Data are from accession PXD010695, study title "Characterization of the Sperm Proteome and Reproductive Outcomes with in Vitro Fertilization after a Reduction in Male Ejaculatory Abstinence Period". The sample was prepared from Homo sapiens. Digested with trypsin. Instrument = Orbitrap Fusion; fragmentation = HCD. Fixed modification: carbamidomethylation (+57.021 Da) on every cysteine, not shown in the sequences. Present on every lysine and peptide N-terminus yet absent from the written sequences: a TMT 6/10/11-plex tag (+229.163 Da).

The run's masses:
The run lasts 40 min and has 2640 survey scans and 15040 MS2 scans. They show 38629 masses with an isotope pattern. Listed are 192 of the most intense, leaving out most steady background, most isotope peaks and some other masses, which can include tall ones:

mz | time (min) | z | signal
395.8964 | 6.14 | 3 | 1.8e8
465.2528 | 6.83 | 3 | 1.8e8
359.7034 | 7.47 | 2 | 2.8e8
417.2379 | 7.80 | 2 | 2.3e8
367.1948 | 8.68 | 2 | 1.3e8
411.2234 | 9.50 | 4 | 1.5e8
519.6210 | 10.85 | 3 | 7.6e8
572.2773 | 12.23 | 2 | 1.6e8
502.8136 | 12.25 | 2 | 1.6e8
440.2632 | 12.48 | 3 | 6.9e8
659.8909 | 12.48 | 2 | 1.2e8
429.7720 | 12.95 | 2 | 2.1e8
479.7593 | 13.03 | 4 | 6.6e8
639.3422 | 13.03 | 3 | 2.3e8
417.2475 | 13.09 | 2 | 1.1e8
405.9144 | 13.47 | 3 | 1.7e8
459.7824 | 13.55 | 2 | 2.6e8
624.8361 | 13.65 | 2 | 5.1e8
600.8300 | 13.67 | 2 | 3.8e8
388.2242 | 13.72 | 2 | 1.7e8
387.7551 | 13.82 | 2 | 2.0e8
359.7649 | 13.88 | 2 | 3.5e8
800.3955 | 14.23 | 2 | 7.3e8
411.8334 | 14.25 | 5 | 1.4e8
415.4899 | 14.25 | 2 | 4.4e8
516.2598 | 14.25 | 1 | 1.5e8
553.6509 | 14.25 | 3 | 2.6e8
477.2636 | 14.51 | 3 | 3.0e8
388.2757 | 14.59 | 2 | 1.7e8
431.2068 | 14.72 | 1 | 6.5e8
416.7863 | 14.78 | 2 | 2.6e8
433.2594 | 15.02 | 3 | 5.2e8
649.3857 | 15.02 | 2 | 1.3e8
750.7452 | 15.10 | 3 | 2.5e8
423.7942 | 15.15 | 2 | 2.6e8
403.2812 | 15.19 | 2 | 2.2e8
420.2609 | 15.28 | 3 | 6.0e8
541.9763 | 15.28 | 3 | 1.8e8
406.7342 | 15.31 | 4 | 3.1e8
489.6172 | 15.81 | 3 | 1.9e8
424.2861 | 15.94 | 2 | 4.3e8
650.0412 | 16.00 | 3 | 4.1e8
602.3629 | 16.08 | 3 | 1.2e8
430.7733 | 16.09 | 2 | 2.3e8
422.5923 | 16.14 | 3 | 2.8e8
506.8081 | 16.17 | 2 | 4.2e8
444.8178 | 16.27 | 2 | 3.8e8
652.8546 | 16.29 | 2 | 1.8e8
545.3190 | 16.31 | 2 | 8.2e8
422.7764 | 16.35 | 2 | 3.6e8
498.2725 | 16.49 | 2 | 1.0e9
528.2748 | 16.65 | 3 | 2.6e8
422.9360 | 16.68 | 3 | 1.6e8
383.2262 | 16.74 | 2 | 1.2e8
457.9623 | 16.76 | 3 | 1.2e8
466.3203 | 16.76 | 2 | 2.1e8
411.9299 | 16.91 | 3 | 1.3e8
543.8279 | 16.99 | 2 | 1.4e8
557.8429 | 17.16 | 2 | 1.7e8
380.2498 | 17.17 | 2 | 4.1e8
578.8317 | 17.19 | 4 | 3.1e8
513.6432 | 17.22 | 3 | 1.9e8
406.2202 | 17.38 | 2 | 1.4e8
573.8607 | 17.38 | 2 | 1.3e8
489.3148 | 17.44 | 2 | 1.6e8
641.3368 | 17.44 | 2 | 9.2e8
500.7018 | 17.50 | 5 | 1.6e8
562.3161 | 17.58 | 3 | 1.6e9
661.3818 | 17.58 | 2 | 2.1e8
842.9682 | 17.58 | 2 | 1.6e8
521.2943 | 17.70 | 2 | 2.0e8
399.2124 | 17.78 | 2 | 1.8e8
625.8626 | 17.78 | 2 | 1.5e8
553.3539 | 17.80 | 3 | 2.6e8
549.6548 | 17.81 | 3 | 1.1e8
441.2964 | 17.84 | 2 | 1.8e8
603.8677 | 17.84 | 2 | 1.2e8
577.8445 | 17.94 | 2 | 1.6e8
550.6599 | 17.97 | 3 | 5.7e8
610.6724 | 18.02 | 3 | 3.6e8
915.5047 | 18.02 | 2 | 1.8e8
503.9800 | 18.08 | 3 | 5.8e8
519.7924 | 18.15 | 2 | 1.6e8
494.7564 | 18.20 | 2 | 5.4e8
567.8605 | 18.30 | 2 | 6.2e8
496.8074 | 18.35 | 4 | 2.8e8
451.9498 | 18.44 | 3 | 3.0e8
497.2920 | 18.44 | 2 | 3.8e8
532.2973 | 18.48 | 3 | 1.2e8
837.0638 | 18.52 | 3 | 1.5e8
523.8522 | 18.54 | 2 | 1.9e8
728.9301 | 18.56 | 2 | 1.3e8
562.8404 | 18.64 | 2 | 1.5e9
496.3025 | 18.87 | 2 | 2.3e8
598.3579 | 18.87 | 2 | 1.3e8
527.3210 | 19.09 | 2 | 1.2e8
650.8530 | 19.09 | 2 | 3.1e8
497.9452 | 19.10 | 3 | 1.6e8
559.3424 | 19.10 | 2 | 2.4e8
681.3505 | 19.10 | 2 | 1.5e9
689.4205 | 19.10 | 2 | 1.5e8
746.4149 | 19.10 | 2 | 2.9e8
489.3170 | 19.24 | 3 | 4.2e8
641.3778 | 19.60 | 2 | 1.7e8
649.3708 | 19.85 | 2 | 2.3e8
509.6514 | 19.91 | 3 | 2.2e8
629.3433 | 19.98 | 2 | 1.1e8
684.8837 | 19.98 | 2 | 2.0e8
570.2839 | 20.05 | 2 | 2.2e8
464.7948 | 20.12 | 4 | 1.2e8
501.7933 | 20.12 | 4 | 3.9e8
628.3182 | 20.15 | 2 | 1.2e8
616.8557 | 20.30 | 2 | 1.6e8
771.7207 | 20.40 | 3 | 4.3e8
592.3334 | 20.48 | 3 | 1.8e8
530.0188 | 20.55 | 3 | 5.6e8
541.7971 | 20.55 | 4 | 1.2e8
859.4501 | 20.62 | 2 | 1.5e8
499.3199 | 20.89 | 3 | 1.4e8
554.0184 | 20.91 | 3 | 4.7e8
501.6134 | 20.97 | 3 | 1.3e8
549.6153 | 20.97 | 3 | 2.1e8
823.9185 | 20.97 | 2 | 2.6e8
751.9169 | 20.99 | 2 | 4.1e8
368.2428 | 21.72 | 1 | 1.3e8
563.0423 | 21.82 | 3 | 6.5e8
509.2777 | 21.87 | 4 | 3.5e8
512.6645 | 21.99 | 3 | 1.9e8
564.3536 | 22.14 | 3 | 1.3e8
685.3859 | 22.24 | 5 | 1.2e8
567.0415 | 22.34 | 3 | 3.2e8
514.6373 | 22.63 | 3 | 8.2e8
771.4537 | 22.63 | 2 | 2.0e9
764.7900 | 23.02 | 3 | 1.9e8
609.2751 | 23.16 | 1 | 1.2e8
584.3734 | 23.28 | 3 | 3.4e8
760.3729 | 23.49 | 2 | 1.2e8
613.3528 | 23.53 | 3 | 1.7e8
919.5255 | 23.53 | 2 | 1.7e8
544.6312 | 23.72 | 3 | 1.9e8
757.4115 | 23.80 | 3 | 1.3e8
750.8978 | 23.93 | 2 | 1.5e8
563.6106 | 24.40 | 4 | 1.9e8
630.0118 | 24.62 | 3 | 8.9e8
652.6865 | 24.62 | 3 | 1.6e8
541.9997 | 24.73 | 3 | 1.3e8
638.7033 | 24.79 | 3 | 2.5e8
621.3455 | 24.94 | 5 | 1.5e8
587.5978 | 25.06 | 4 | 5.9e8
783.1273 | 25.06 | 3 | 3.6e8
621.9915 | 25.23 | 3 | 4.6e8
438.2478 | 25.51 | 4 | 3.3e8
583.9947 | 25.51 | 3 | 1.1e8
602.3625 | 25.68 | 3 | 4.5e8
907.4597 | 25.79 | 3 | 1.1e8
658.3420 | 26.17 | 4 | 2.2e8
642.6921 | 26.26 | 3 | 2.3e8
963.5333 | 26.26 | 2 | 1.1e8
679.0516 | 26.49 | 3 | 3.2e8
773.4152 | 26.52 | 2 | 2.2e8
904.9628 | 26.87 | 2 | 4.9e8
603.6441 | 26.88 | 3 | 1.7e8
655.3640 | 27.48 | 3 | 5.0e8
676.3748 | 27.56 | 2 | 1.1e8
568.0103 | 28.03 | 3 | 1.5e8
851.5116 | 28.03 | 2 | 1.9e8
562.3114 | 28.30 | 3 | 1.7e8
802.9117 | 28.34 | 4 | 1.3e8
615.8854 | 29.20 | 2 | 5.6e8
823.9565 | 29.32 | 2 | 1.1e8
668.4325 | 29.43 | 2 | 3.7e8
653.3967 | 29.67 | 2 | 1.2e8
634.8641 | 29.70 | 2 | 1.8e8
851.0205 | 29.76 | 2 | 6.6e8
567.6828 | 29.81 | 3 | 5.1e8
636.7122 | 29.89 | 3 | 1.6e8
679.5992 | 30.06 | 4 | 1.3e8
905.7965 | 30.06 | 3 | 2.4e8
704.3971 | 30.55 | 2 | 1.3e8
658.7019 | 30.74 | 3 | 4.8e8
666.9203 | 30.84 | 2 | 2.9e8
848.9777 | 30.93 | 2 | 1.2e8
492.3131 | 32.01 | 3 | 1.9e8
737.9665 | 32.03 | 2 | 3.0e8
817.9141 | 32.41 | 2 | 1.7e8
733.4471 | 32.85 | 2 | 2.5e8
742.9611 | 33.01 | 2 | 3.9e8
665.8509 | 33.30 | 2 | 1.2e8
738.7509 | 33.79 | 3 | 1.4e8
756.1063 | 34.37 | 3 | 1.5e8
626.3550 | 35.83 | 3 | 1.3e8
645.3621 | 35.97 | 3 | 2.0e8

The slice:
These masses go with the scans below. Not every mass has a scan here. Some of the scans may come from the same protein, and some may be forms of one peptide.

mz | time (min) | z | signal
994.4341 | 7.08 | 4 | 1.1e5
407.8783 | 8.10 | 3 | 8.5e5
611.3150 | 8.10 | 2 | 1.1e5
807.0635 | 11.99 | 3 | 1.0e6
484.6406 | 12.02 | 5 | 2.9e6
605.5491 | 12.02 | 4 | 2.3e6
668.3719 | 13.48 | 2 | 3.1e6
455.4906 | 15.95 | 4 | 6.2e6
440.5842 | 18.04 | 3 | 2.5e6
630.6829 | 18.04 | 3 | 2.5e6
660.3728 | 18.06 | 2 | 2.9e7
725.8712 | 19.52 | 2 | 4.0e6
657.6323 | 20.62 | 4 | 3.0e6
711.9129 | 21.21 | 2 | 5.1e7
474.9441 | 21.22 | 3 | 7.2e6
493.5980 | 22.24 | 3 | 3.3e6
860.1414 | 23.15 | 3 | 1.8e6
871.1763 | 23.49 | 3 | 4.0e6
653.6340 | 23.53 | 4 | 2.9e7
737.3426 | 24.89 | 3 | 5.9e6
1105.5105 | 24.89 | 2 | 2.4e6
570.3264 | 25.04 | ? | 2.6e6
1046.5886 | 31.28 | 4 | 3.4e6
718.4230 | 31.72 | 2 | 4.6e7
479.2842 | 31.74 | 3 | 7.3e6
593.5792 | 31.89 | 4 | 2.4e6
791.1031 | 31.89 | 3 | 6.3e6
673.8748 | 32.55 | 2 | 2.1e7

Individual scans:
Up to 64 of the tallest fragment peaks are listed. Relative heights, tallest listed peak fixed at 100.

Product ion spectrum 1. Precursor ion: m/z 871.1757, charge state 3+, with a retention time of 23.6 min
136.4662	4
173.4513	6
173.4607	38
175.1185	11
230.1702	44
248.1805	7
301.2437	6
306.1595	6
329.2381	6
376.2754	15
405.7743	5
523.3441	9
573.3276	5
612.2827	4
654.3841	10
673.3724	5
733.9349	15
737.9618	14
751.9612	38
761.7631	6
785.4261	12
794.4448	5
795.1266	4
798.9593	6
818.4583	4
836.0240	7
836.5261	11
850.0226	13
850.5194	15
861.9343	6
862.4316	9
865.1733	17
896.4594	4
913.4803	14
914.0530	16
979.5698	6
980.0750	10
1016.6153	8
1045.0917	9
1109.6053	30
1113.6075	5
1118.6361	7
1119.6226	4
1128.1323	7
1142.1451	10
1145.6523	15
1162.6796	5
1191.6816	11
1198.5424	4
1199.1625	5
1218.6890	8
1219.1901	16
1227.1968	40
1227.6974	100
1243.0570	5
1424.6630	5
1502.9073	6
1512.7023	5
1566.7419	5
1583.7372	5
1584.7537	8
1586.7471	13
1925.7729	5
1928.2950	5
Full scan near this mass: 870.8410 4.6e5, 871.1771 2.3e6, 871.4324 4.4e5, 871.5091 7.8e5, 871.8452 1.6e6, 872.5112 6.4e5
Fragment assignments:
intact tag 230.1702
a1 301.2437
b1 329.2381
y1 376.2754
y2 523.3441
b6++ 573.3276
y3 654.3841
y8++ 733.9349
b7++ 751.9612
y13+++ 761.7631
y4 785.4261
b9++ 850.0226
b9++ 13C 850.5194
prec-H2O+++ 865.1733
y5-NH3 896.4594
y5 913.4803
b10++ 914.0530
b11++ 979.5698
b11++ 13C 980.0750
b5 1016.6153
b12++ 1045.0917
y7 1109.6053
y13++ 1142.1451
b6 1145.6523
b7 1502.9073
Best match: VSKNEEKPVQMMFK [almost certain, 99%]
From: Serpin B6 (SERPINB6, P35237)

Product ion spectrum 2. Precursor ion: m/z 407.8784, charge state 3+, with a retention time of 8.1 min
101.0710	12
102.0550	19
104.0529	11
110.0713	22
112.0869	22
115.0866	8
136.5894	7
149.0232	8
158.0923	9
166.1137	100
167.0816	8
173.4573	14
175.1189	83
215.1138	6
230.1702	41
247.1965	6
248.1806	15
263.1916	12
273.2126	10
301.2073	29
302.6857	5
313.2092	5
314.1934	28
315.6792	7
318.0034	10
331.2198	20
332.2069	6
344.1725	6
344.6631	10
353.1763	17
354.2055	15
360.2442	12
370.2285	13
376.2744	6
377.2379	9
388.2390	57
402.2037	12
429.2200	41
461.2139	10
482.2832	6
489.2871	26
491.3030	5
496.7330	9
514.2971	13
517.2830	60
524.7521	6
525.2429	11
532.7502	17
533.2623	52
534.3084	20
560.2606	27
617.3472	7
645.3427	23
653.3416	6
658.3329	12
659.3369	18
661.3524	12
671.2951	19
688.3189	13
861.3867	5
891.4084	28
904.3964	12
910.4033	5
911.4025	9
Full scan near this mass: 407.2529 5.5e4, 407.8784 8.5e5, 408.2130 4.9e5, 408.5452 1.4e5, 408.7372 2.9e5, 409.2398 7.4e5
Fragment assignments:
Q immonium 101.0710
E immonium 102.0550
M immonium 104.0529
R-NH3 immonium 112.0869
y1-NH3 158.0923
y2++ 166.1137
y1 175.1189
y3-NH3++ 215.1138
intact tag 230.1702
a1 273.2126
b1 301.2073
y2-H2O 313.2092
y2-NH3 314.1934
y2 331.2198
y5-H2O++ 344.1725
y5-NH3++ 344.6631
y5++ 353.1763
a2 360.2442
b2-H2O 370.2285
b2 388.2390
prec-NH3+++ 402.2037
y3-NH3 429.2200
y7++ 461.2139
a3 489.2871
b3 517.2830
y4-NH3 560.2606
a4 617.3472
b4 645.3427
y5-NH3 688.3189
b6 891.4084
y7-NH3 904.3964
Best match: ASEQMDRR [almost certain, 99%]
From: Testis-specific expressed protein 55 (TEX55, Q96M34)

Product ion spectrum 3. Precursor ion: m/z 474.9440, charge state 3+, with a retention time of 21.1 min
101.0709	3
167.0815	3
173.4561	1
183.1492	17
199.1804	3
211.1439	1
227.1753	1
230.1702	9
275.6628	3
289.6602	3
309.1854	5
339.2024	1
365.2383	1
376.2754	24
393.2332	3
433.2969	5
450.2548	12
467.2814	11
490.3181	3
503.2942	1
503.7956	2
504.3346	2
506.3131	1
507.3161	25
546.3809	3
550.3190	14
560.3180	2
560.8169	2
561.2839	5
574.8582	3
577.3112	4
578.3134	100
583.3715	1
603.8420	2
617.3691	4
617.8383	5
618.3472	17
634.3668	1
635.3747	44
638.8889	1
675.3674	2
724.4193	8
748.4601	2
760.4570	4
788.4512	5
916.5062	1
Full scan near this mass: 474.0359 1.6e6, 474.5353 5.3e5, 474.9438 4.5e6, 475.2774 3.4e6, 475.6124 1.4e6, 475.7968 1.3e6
Fragment assignments:
Q immonium 101.0709
internal PI-CO 183.1492
internal PI 211.1439
intact tag 230.1702
internal QPI 339.2024
a1 365.2383
y1 376.2754
b1 393.2332
b2 450.2548
y2 507.3161
a3 550.3190
b3-NH3 561.2839
b3 578.3134
y3-NH3 618.3472
y3 635.3747
b4 675.3674
y4 748.4601
a5 760.4570
b5 788.4512
b6 916.5062
Best match: YGQPIQMK [almost certain, 99%]
From: Heat shock 70 kDa protein 4L (HSPA4L, O95757)

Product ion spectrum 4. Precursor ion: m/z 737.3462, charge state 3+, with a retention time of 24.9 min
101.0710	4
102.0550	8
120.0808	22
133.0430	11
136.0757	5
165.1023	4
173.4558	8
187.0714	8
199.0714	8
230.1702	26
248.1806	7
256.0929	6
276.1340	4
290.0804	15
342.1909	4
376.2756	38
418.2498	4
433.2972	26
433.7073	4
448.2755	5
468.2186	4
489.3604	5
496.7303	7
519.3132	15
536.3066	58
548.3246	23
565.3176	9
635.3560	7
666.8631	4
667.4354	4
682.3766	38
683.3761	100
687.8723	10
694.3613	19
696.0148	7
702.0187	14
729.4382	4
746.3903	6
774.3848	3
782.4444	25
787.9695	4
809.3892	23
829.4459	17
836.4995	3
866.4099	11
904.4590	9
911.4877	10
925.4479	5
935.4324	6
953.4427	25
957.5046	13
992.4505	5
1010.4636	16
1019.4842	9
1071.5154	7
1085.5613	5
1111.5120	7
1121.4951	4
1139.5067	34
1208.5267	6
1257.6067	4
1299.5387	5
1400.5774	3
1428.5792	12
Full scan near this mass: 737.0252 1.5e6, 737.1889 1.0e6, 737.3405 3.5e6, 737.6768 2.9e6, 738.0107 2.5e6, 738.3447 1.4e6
Fragment assignments:
E immonium 102.0550
F immonium 120.0808
C(cam) immonium 133.0430
internal GE 187.0714
intact tag 230.1702
internal EC 290.0804
y3++ 342.1909
y1 376.2756
b2 418.2498
y2 536.3066
b3 565.3176
y3 683.3761
b4 694.3613
y4 782.4444
b5 809.3892
b6 866.4099
y5 911.4877
a7 925.4479
b7-H2O 935.4324
b7 953.4427
b8-H2O 992.4505
b8 1010.4636
y6 1071.5154
a9 1111.5120
b9-H2O 1121.4951
b9 1139.5067
b10 1299.5387
a11 1400.5774
b11 1428.5792
Best match: TSFEDGSGECEVFCK [almost certain, 99%]
From: Heat shock 70 kDa protein 4L (HSPA4L, O95757)

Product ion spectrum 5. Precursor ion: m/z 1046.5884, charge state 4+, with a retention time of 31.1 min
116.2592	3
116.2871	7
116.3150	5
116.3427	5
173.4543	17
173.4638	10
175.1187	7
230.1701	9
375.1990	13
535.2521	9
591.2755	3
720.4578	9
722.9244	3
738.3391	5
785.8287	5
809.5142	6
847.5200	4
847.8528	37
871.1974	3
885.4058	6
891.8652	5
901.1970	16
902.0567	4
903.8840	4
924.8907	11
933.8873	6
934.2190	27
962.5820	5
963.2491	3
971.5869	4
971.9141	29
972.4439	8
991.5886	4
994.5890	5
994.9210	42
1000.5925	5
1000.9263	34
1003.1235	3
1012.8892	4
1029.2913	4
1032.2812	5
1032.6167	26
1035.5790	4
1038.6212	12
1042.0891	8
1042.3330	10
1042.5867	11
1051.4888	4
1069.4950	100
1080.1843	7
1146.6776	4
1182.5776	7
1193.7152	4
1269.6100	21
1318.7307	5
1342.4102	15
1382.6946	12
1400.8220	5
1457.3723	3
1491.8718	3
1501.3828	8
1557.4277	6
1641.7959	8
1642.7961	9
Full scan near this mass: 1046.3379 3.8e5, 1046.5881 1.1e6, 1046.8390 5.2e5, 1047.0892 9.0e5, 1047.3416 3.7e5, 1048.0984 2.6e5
Fragment assignments:
y1 175.1187
intact tag 230.1701
y3 375.1990
y9++ 535.2521
y5 591.2755
b11+++ 720.4578
b9++ 722.9244
y6 738.3391
b13+++ 785.8287
b14+++ 809.5142
b15+++ 847.8528
y7 885.4058
b16+++ 901.1970
b17+++ 934.2190
b18+++ 971.9141
y8 972.4439
b19+++ 1000.9263
y23+++ 1012.8892
b20+++ 1038.6212
prec-NH3++++ 1042.0891
prec-NH3++++ 13C 1042.3330
prec-NH3++++ 13C2 1042.5867
y9-H2O 1051.4888
y9 1069.4950
b11++ 1080.1843
b6 1146.6776
y10 1182.5776
y11 1269.6100
y12 1382.6946
b17++ 1400.8220
b18++ 1457.3723
b19-H2O++ 1491.8718
b20++ 1557.4277
y14 1641.7959
y14 13C 1642.7961
Best match: LKETSENALKKPVADCVISIPSFFTDAER as its M+1 isotope [almost certain, 99%]
From: Heat shock 70 kDa protein 4L (HSPA4L, O95757)

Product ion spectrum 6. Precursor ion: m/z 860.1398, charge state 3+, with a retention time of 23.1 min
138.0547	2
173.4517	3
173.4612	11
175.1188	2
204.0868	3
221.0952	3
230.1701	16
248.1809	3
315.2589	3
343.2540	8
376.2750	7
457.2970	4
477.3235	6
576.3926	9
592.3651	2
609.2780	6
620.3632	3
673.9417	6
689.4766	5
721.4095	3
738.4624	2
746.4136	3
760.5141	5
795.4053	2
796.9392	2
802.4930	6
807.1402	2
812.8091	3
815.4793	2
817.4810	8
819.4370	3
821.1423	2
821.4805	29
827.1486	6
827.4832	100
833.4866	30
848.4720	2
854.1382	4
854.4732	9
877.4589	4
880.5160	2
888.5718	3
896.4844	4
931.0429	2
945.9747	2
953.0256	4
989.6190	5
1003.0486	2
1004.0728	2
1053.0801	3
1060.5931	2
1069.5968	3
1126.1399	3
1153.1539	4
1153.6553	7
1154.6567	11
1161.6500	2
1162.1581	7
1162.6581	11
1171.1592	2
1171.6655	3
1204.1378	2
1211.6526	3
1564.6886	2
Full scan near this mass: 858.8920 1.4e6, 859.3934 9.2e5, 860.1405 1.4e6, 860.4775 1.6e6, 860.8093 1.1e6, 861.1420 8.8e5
Fragment assignments:
intact tag 230.1701
a1 315.2589
b1 343.2540
y1 376.2750
b2 457.2970
y2 477.3235
y3 576.3926
a3 592.3651
b3 620.3632
y8++ 673.9417
y4 689.4766
b4 721.4095
y9++ 738.4624
b9-H3PO4++ 746.4136
y5 760.5141
b9++ 795.4053
b10-H3PO4++ 796.9392
y10++ 802.4930
prec-H3PO4+++ 827.4832
prec-H2O+++ 854.1382
prec-NH3+++ 854.4732
b6-H3PO4 877.4589
y12-H3PO4++ 880.5160
y6 888.5718
b12-H3PO4++ 896.4844
y13-H3PO4++ 931.0429
b13-H3PO4++ 953.0256
y7 989.6190
b15-H3PO4++ 1053.0801
y15-H3PO4++ 1069.5968
Best match: LNYTSS[Phospho]QEKTQAIVTK [about even, 60%]; LNYTS[Phospho]SQEKTQAIVTK [less likely, 35%]
From: Testis-specific expressed protein 55 (TEX55, Q96M34)

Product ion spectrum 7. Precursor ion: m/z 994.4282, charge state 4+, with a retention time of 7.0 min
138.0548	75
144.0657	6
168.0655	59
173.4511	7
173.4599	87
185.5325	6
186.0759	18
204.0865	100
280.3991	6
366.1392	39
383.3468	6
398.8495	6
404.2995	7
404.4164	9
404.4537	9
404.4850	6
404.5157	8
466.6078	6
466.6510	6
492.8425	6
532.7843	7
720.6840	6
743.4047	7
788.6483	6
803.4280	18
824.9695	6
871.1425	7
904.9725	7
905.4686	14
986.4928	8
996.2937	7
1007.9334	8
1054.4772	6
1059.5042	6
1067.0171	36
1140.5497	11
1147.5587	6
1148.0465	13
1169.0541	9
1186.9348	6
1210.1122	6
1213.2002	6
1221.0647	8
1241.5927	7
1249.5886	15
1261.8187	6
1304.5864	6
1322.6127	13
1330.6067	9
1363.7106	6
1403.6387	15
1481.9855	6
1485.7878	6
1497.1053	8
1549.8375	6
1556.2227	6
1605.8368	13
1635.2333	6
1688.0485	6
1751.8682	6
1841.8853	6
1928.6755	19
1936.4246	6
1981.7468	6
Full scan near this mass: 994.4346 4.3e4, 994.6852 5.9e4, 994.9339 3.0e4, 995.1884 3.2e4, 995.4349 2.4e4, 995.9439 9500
Fragment assignments: nothing assigned
Best match: unassigned

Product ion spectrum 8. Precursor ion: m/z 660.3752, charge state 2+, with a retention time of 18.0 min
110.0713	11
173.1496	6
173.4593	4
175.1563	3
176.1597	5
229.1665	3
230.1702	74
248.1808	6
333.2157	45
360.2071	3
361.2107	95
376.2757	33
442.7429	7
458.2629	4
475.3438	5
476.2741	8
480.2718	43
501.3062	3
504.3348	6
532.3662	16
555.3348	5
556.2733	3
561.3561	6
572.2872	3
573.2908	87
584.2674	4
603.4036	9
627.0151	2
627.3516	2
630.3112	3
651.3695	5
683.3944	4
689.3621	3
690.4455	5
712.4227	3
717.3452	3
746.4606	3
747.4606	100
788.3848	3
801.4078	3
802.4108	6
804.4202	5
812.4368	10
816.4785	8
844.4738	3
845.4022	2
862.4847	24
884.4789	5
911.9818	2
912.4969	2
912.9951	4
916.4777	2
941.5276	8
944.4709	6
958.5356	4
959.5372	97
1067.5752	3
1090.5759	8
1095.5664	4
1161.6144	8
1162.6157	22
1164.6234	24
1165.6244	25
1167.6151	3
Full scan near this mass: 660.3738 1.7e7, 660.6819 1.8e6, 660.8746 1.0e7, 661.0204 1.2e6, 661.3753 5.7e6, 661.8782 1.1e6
Fragment assignments:
intact tag 230.1702
a1 333.2157
b1 361.2107
y1 376.2757
b2 458.2629
y2 475.3438
y8++ 480.2718
y3 532.3662
b3 573.2908
y4 603.4036
b4 630.3112
prec-H2O++ 651.3695
b5 717.3452
y6 747.4606
b6 788.3848
y7-H2O 844.4738
b7 845.4022
y7 862.4847
a8 916.4777
y8-H2O 941.5276
b8 944.4709
y8 959.5372
Best match: MPN[Deamidated]GSAGVK [almost certain, 99%]
From: Heat shock 70 kDa protein 4L (HSPA4L, O95757)

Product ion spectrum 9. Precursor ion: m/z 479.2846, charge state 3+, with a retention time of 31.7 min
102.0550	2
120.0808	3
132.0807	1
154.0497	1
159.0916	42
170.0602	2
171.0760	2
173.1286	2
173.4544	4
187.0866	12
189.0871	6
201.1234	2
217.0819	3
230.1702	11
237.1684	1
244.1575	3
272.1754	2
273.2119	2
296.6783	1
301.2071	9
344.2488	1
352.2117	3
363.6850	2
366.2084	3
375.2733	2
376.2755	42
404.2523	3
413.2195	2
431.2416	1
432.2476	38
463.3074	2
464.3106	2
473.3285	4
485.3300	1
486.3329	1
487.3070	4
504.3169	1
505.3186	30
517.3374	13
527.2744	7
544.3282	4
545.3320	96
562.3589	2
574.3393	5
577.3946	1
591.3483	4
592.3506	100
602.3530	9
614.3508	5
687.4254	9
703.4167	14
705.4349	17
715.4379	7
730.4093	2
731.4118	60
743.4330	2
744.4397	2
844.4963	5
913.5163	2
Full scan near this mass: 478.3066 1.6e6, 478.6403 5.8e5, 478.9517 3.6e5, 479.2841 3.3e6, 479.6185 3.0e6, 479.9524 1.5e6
Fragment assignments:
E immonium 102.0550
W immonium 159.0916
internal LS-CO 173.1286
internal SE-CO 189.0871
internal LS 201.1234
internal SE 217.0819
intact tag 230.1702
y2-H2O++ 244.1575
a1 273.2119
y3++ 296.6783
b1 301.2071
y1 376.2755
a2 404.2523
b2 432.2476
y2-H2O 487.3070
y2 505.3186
a3 517.3374
b3 545.3320
y3-H2O 574.3393
y3 592.3506
y4-H2O 687.4254
a4 703.4167
y4 705.4349
b4 731.4118
b5 844.4963
b6-H2O 913.5163
Best match: AMLWLSEK [almost certain, 99%]
From: ATP-dependent 6-phosphofructokinase, liver type (PFKL, P17858)

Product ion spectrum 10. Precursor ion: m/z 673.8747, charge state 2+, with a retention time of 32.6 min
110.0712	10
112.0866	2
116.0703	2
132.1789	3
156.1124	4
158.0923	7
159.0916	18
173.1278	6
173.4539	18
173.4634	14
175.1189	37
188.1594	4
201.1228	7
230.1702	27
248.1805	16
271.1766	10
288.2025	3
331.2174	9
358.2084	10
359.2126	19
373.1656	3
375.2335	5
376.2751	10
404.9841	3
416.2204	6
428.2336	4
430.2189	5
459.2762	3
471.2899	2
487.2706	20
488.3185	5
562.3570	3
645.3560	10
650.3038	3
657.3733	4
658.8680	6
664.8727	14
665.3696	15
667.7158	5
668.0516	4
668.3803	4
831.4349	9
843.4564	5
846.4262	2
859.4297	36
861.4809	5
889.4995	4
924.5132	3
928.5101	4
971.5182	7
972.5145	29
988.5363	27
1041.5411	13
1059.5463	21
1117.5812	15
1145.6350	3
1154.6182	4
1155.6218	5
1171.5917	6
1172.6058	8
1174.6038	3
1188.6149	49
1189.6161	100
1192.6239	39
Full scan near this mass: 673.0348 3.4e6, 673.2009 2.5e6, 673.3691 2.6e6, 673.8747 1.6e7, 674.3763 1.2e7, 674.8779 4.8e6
Fragment assignments:
R-NH3 immonium 112.0866
y1-NH3 158.0923
W immonium 159.0916
internal LS-CO 173.1278
y1 175.1189
internal LS 201.1228
intact tag 230.1702
y2-NH3 271.1766
y2 288.2025
a1 331.2174
y3-NH3 358.2084
b1 359.2126
internal WW 373.1656
y3 375.2335
a2 459.2762
y4-NH3 471.2899
b2 487.2706
y4 488.3185
a3 645.3560
y5-NH3 657.3733
prec-H2O++ 664.8727
prec-H2O++ 13C 665.3696
a4 831.4349
y6-NH3 843.4564
b4 859.4297
y7-NH3 971.5182
b5 972.5145
y7 988.5363
b6-H2O 1041.5411
b6 1059.5463
b7-H2O 1154.6182
b7-H2O 13C 1155.6218
Best match: EQWWLSLR [almost certain, 99%]
From: ATP-dependent 6-phosphofructokinase, liver type (PFKL, P17858)

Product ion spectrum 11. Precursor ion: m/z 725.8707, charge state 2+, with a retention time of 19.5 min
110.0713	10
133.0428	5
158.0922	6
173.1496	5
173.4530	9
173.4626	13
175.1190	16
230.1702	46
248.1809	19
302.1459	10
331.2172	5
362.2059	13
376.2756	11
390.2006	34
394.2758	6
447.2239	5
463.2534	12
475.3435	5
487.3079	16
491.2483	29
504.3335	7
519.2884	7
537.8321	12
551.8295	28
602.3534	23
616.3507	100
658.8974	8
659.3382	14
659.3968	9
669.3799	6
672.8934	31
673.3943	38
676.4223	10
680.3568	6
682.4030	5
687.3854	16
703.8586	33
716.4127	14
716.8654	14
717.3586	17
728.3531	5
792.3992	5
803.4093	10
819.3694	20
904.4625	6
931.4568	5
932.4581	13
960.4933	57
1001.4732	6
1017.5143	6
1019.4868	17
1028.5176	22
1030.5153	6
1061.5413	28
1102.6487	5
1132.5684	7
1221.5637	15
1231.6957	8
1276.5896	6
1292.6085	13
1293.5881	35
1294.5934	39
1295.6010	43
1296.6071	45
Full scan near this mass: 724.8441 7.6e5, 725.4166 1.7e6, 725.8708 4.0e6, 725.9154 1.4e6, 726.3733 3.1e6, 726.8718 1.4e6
Fragment assignments:
C(cam) immonium 133.0428
y1-NH3 158.0922
y1 175.1190
intact tag 230.1702
y3-NH3 302.1459
a1 362.2059
b1 390.2006
a2 463.2534
b2 491.2483
y5 519.2884
b4 659.3382
prec-H2O++ 716.8654
prec-NH3++ 717.3586
y7 792.3992
b5 819.3694
a6 904.4625
b6 932.4581
y9 960.4933
b7-H2O 1001.4732
b7 1019.4868
y10 1061.5413
b8 1132.5684
Best match: CTPACISLGSR [almost certain, 99%]
From: Heat shock 70 kDa protein 4L (HSPA4L, O95757)

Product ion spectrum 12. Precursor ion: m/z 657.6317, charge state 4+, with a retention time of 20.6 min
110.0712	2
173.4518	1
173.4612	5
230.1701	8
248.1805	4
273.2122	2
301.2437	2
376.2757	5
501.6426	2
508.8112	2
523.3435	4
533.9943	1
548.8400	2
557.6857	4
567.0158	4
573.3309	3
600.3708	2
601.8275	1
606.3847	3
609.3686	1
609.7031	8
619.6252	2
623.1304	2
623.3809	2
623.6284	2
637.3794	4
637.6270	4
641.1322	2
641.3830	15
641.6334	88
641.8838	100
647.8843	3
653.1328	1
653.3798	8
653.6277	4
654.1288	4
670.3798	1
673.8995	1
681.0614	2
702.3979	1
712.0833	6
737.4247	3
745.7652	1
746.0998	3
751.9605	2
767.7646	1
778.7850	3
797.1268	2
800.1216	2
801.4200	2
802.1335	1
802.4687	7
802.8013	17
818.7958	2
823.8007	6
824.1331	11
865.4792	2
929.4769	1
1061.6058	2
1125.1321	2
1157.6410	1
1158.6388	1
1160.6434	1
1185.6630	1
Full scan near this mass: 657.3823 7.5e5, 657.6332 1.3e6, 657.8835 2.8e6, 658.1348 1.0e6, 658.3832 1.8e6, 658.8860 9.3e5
Against scan 1, the neutral mass is about 15.99 Da heavier. The peaks in common include scan 1's b6++, b7++, y1 and y2. Shifted by that mass: that scan's y3 to 670.3798, y4 to 801.4200, y5 to 929.4769.
Fragment assignments:
intact tag 230.1701
a1 301.2437
y1 376.2757
b7+++ 501.6426
b5++ 508.8112
y2 523.3435
b8+++ 533.9943
b9+++ 567.0158
b6++ 573.3309
y3-CH4SO 606.3847
b10+++ 609.7031
prec-CH4SO++++ 641.6334
prec-CH4SO++++ 13C 641.8838
prec-H2O++++ 653.1328
b11+++ 653.3798
y3 670.3798
b12+++ 702.3979
y4-CH4SO 737.4247
b7++ 751.9605
y4 801.4200
y5-CH4SO 865.4792
y5 929.4769
y7-CH4SO 1061.6058
Best match: VSKNEEKPVQMM[Oxidation]FK [highly likely, 85%]
From: Serpin B6 (SERPINB6, P35237)

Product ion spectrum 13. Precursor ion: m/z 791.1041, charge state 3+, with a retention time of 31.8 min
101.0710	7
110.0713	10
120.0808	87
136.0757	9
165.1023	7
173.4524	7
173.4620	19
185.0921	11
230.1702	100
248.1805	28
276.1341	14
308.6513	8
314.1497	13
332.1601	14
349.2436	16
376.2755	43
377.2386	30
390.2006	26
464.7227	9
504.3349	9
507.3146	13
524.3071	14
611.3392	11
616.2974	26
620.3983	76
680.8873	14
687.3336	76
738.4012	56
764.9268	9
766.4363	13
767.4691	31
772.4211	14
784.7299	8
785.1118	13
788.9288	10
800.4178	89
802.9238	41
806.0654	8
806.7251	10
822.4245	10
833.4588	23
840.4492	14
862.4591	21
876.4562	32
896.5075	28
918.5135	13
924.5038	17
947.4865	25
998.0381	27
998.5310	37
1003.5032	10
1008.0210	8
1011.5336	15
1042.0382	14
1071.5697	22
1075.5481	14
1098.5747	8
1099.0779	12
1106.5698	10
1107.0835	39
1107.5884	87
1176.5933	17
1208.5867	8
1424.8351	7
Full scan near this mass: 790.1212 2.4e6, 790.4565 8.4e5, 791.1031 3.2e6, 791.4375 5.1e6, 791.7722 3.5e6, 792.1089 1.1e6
Fragment assignments:
Q immonium 101.0710
F immonium 120.0808
Y immonium 136.0757
intact tag 230.1702
a1 349.2436
y1 376.2755
b1 377.2386
b2 524.3071
b3 611.3392
y3 620.3983
b7++ 680.8873
b8++ 738.4012
y8++ 766.4363
y4 767.4691
b9++ 802.9238
b5 840.4492
b10++ 876.4562
y5 896.5075
y11++ 924.5038
y12++ 998.0381
y12++ 13C 998.5310
b6 1003.5032
y6 1011.5336
Best match: FFSTQYKDEFPFK [almost certain, 99%]
From: Stabilizer of axonemal microtubules 5 (SAXO5, Q8NA69)

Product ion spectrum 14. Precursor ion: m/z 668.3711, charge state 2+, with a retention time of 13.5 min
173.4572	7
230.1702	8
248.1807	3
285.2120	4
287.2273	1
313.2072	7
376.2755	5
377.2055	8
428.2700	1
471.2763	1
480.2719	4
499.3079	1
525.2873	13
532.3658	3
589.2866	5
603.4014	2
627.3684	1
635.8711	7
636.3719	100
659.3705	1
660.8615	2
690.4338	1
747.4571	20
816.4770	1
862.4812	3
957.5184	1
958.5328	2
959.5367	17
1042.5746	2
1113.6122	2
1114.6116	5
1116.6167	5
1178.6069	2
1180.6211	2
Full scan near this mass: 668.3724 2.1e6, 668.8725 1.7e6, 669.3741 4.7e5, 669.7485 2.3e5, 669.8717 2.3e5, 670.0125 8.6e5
Relative to scan 8, this peptide measures about 15.99 Da heavier. Shared peaks include scan 8's y1, y3, y4, y6, y7, y8 and y8++. Shifted by that mass: scan 8's b1 to 377.2055, b3 to 589.2866.
Fragment assignments:
intact tag 230.1702
y1 376.2755
b1 377.2055
y8++ 480.2719
b3-CH4SO 525.2873
y3 532.3658
b3 589.2866
y4 603.4014
prec-CH4SO++ 636.3719
prec-H2O++ 659.3705
y5 690.4338
y6 747.4571
y7 862.4812
y8 959.5367
Best match: M[Oxidation]PN[Deamidated]GSAGVK [almost certain, 99%]
From: Heat shock 70 kDa protein 4L (HSPA4L, O95757)

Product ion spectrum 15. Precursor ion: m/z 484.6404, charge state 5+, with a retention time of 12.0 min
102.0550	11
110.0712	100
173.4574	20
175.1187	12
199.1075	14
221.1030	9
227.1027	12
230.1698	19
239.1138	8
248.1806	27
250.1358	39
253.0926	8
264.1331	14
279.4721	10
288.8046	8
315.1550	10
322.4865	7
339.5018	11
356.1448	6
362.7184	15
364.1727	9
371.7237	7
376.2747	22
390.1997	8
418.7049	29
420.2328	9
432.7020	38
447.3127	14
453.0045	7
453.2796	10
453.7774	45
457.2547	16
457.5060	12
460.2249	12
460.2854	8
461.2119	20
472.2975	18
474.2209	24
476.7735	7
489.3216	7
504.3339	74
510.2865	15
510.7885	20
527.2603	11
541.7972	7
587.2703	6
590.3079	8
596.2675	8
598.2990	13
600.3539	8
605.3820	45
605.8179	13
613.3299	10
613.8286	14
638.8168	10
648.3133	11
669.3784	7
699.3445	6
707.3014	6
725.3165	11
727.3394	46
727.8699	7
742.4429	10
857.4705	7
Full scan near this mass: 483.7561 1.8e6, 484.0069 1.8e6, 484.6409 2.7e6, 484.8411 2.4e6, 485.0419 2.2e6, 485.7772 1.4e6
Fragment assignments:
E immonium 102.0550
H immonium 110.0712
internal TP 199.1075
internal HT-H2O 221.1030
internal PE 227.1027
intact tag 230.1698
internal HT 239.1138
internal DH 253.0926
b2++ 264.1331
b5+++ 288.8046
b6+++ 322.4865
internal PEE 356.1448
y5-H2O++ 362.7184
b4++ 364.1727
y5++ 371.7237
y1 376.2747
b1 390.1997
y6-H2O++ 420.2328
b5++ 432.7020
y2 447.3127
b6-H2O++ 474.2209
y7-H2O++ 476.7735
y3 504.3339
b2 527.2603
b8-H2O++ 587.2703
b3 598.2990
y4 605.3820
y9-H2O++ 605.8179
a4 699.3445
b10++ 725.3165
b4 727.3394
y11++ 727.8699
y5 742.4429
y6 857.4705
Best match: CHAEHTPEEEIDHTGAK [almost certain, 99%]
From: Heat shock 70 kDa protein 4L (HSPA4L, O95757)

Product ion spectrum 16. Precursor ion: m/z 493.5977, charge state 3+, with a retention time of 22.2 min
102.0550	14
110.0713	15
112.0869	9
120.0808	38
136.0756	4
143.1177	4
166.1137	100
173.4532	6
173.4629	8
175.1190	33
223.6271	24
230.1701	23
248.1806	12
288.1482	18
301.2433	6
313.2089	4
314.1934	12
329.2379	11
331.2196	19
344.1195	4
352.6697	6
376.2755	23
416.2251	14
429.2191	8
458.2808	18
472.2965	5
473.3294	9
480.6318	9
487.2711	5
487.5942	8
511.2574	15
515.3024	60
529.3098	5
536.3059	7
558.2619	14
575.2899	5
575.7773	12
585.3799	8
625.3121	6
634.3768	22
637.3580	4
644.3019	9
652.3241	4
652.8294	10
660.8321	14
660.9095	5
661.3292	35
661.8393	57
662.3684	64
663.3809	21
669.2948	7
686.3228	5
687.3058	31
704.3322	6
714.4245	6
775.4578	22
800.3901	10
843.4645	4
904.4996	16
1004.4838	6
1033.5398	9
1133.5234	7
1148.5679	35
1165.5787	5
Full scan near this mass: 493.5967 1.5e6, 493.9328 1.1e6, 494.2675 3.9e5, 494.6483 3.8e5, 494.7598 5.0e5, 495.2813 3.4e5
Fragment assignments:
E immonium 102.0550
R-NH3 immonium 112.0869
F immonium 120.0808
y2++ 166.1137
y1 175.1190
y3++ 223.6271
intact tag 230.1701
y4++ 288.1482
a1 301.2433
y2-H2O 313.2089
y2-NH3 314.1934
b1 329.2379
y2 331.2196
y5++ 352.6697
y3-NH3 429.2191
b2 458.2808
prec-H2O+++ 487.5942
y8++ 511.2574
b3 515.3024
y4-NH3 558.2619
y4 575.2899
y9++ 575.7773
a4 634.3768
b4 662.3684
y5-H2O 686.3228
y5-NH3 687.3058
y5 704.3322
b5 775.4578
y6-NH3 800.3901
b6 904.4996
y8-NH3 1004.4838
b7 1033.5398
y9-NH3 1133.5234
b8 1148.5679
Best match: VEGFLEEDRR [almost certain, 99%]
From: NACHT, LRR and PYD domains-containing protein 2 (NLRP2, Q9NX02) (or a close relative)

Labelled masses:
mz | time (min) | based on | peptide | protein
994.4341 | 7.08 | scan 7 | no label | -
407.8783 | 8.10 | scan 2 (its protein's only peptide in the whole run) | ASEQMDRR | TEX55 (rests on one peptide)
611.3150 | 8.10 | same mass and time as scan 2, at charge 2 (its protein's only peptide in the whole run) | ASEQMDRR | TEX55 (rests on one peptide)
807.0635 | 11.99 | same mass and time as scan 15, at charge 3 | CHAEHTPEEEIDHTGAK | HSPA4L
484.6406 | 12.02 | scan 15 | CHAEHTPEEEIDHTGAK | HSPA4L
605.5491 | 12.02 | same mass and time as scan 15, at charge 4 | CHAEHTPEEEIDHTGAK | HSPA4L
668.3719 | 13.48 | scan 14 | M[Oxidation]PN[Deamidated]GSAGVK | HSPA4L
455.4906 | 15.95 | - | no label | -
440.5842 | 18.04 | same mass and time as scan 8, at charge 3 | MPN[Deamidated]GSAGVK | HSPA4L
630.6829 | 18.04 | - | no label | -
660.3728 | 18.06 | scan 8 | MPN[Deamidated]GSAGVK | HSPA4L
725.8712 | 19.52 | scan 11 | CTPACISLGSR | HSPA4L
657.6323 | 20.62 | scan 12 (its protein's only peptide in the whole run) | VSKNEEKPVQMM[Oxidation]FK | SERPINB6 (rests on one peptide)
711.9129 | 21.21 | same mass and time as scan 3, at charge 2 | YGQPIQMK | HSPA4L
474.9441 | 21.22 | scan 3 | YGQPIQMK | HSPA4L
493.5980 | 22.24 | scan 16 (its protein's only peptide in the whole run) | VEGFLEEDRR | NLRP2 (or a close relative) (rests on one peptide)
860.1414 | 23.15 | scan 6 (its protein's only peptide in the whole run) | LNYTSS[Phospho]QEKTQAIVTK (site uncertain) | TEX55 (rests on one peptide)
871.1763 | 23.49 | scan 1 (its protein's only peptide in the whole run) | VSKNEEKPVQMMFK | SERPINB6 (rests on one peptide)
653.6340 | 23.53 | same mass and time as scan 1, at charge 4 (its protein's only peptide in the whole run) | VSKNEEKPVQMMFK | SERPINB6 (rests on one peptide)
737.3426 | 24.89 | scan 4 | TSFEDGSGECEVFCK | HSPA4L
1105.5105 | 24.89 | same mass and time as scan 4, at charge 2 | TSFEDGSGECEVFCK | HSPA4L
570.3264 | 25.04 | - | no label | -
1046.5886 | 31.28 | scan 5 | LKETSENALKKPVADCVISIPSFFTDAER as its M+1 isotope | HSPA4L
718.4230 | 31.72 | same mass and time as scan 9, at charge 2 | AMLWLSEK | PFKL
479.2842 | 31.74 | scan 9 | AMLWLSEK | PFKL
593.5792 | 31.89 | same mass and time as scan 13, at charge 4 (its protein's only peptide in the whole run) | FFSTQYKDEFPFK | SAXO5 (rests on one peptide)
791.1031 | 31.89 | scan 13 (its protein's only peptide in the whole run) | FFSTQYKDEFPFK | SAXO5 (rests on one peptide)
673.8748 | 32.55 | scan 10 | EQWWLSLR | PFKL

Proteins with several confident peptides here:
- Scans 2 and 6: 2 peptides of Testis-specific expressed protein 55 (TEX55, Q96M34). These scans cover residues 190-197 and 450-465 of its 536 residues.
- Scans 3, 4, 5, 8, 11, 14 and 15: 6 peptides of Heat shock 70 kDa protein 4L (HSPA4L, O95757). These scans cover residues 34-44, 94-102, 125-153, 408-422, 540-556 and 684-691 of its 839 residues.
- Scans 9 and 10: 2 peptides of ATP-dependent 6-phosphofructokinase, liver type (PFKL, P17858). These scans cover residues 682-689 and 738-745 of its 780 residues.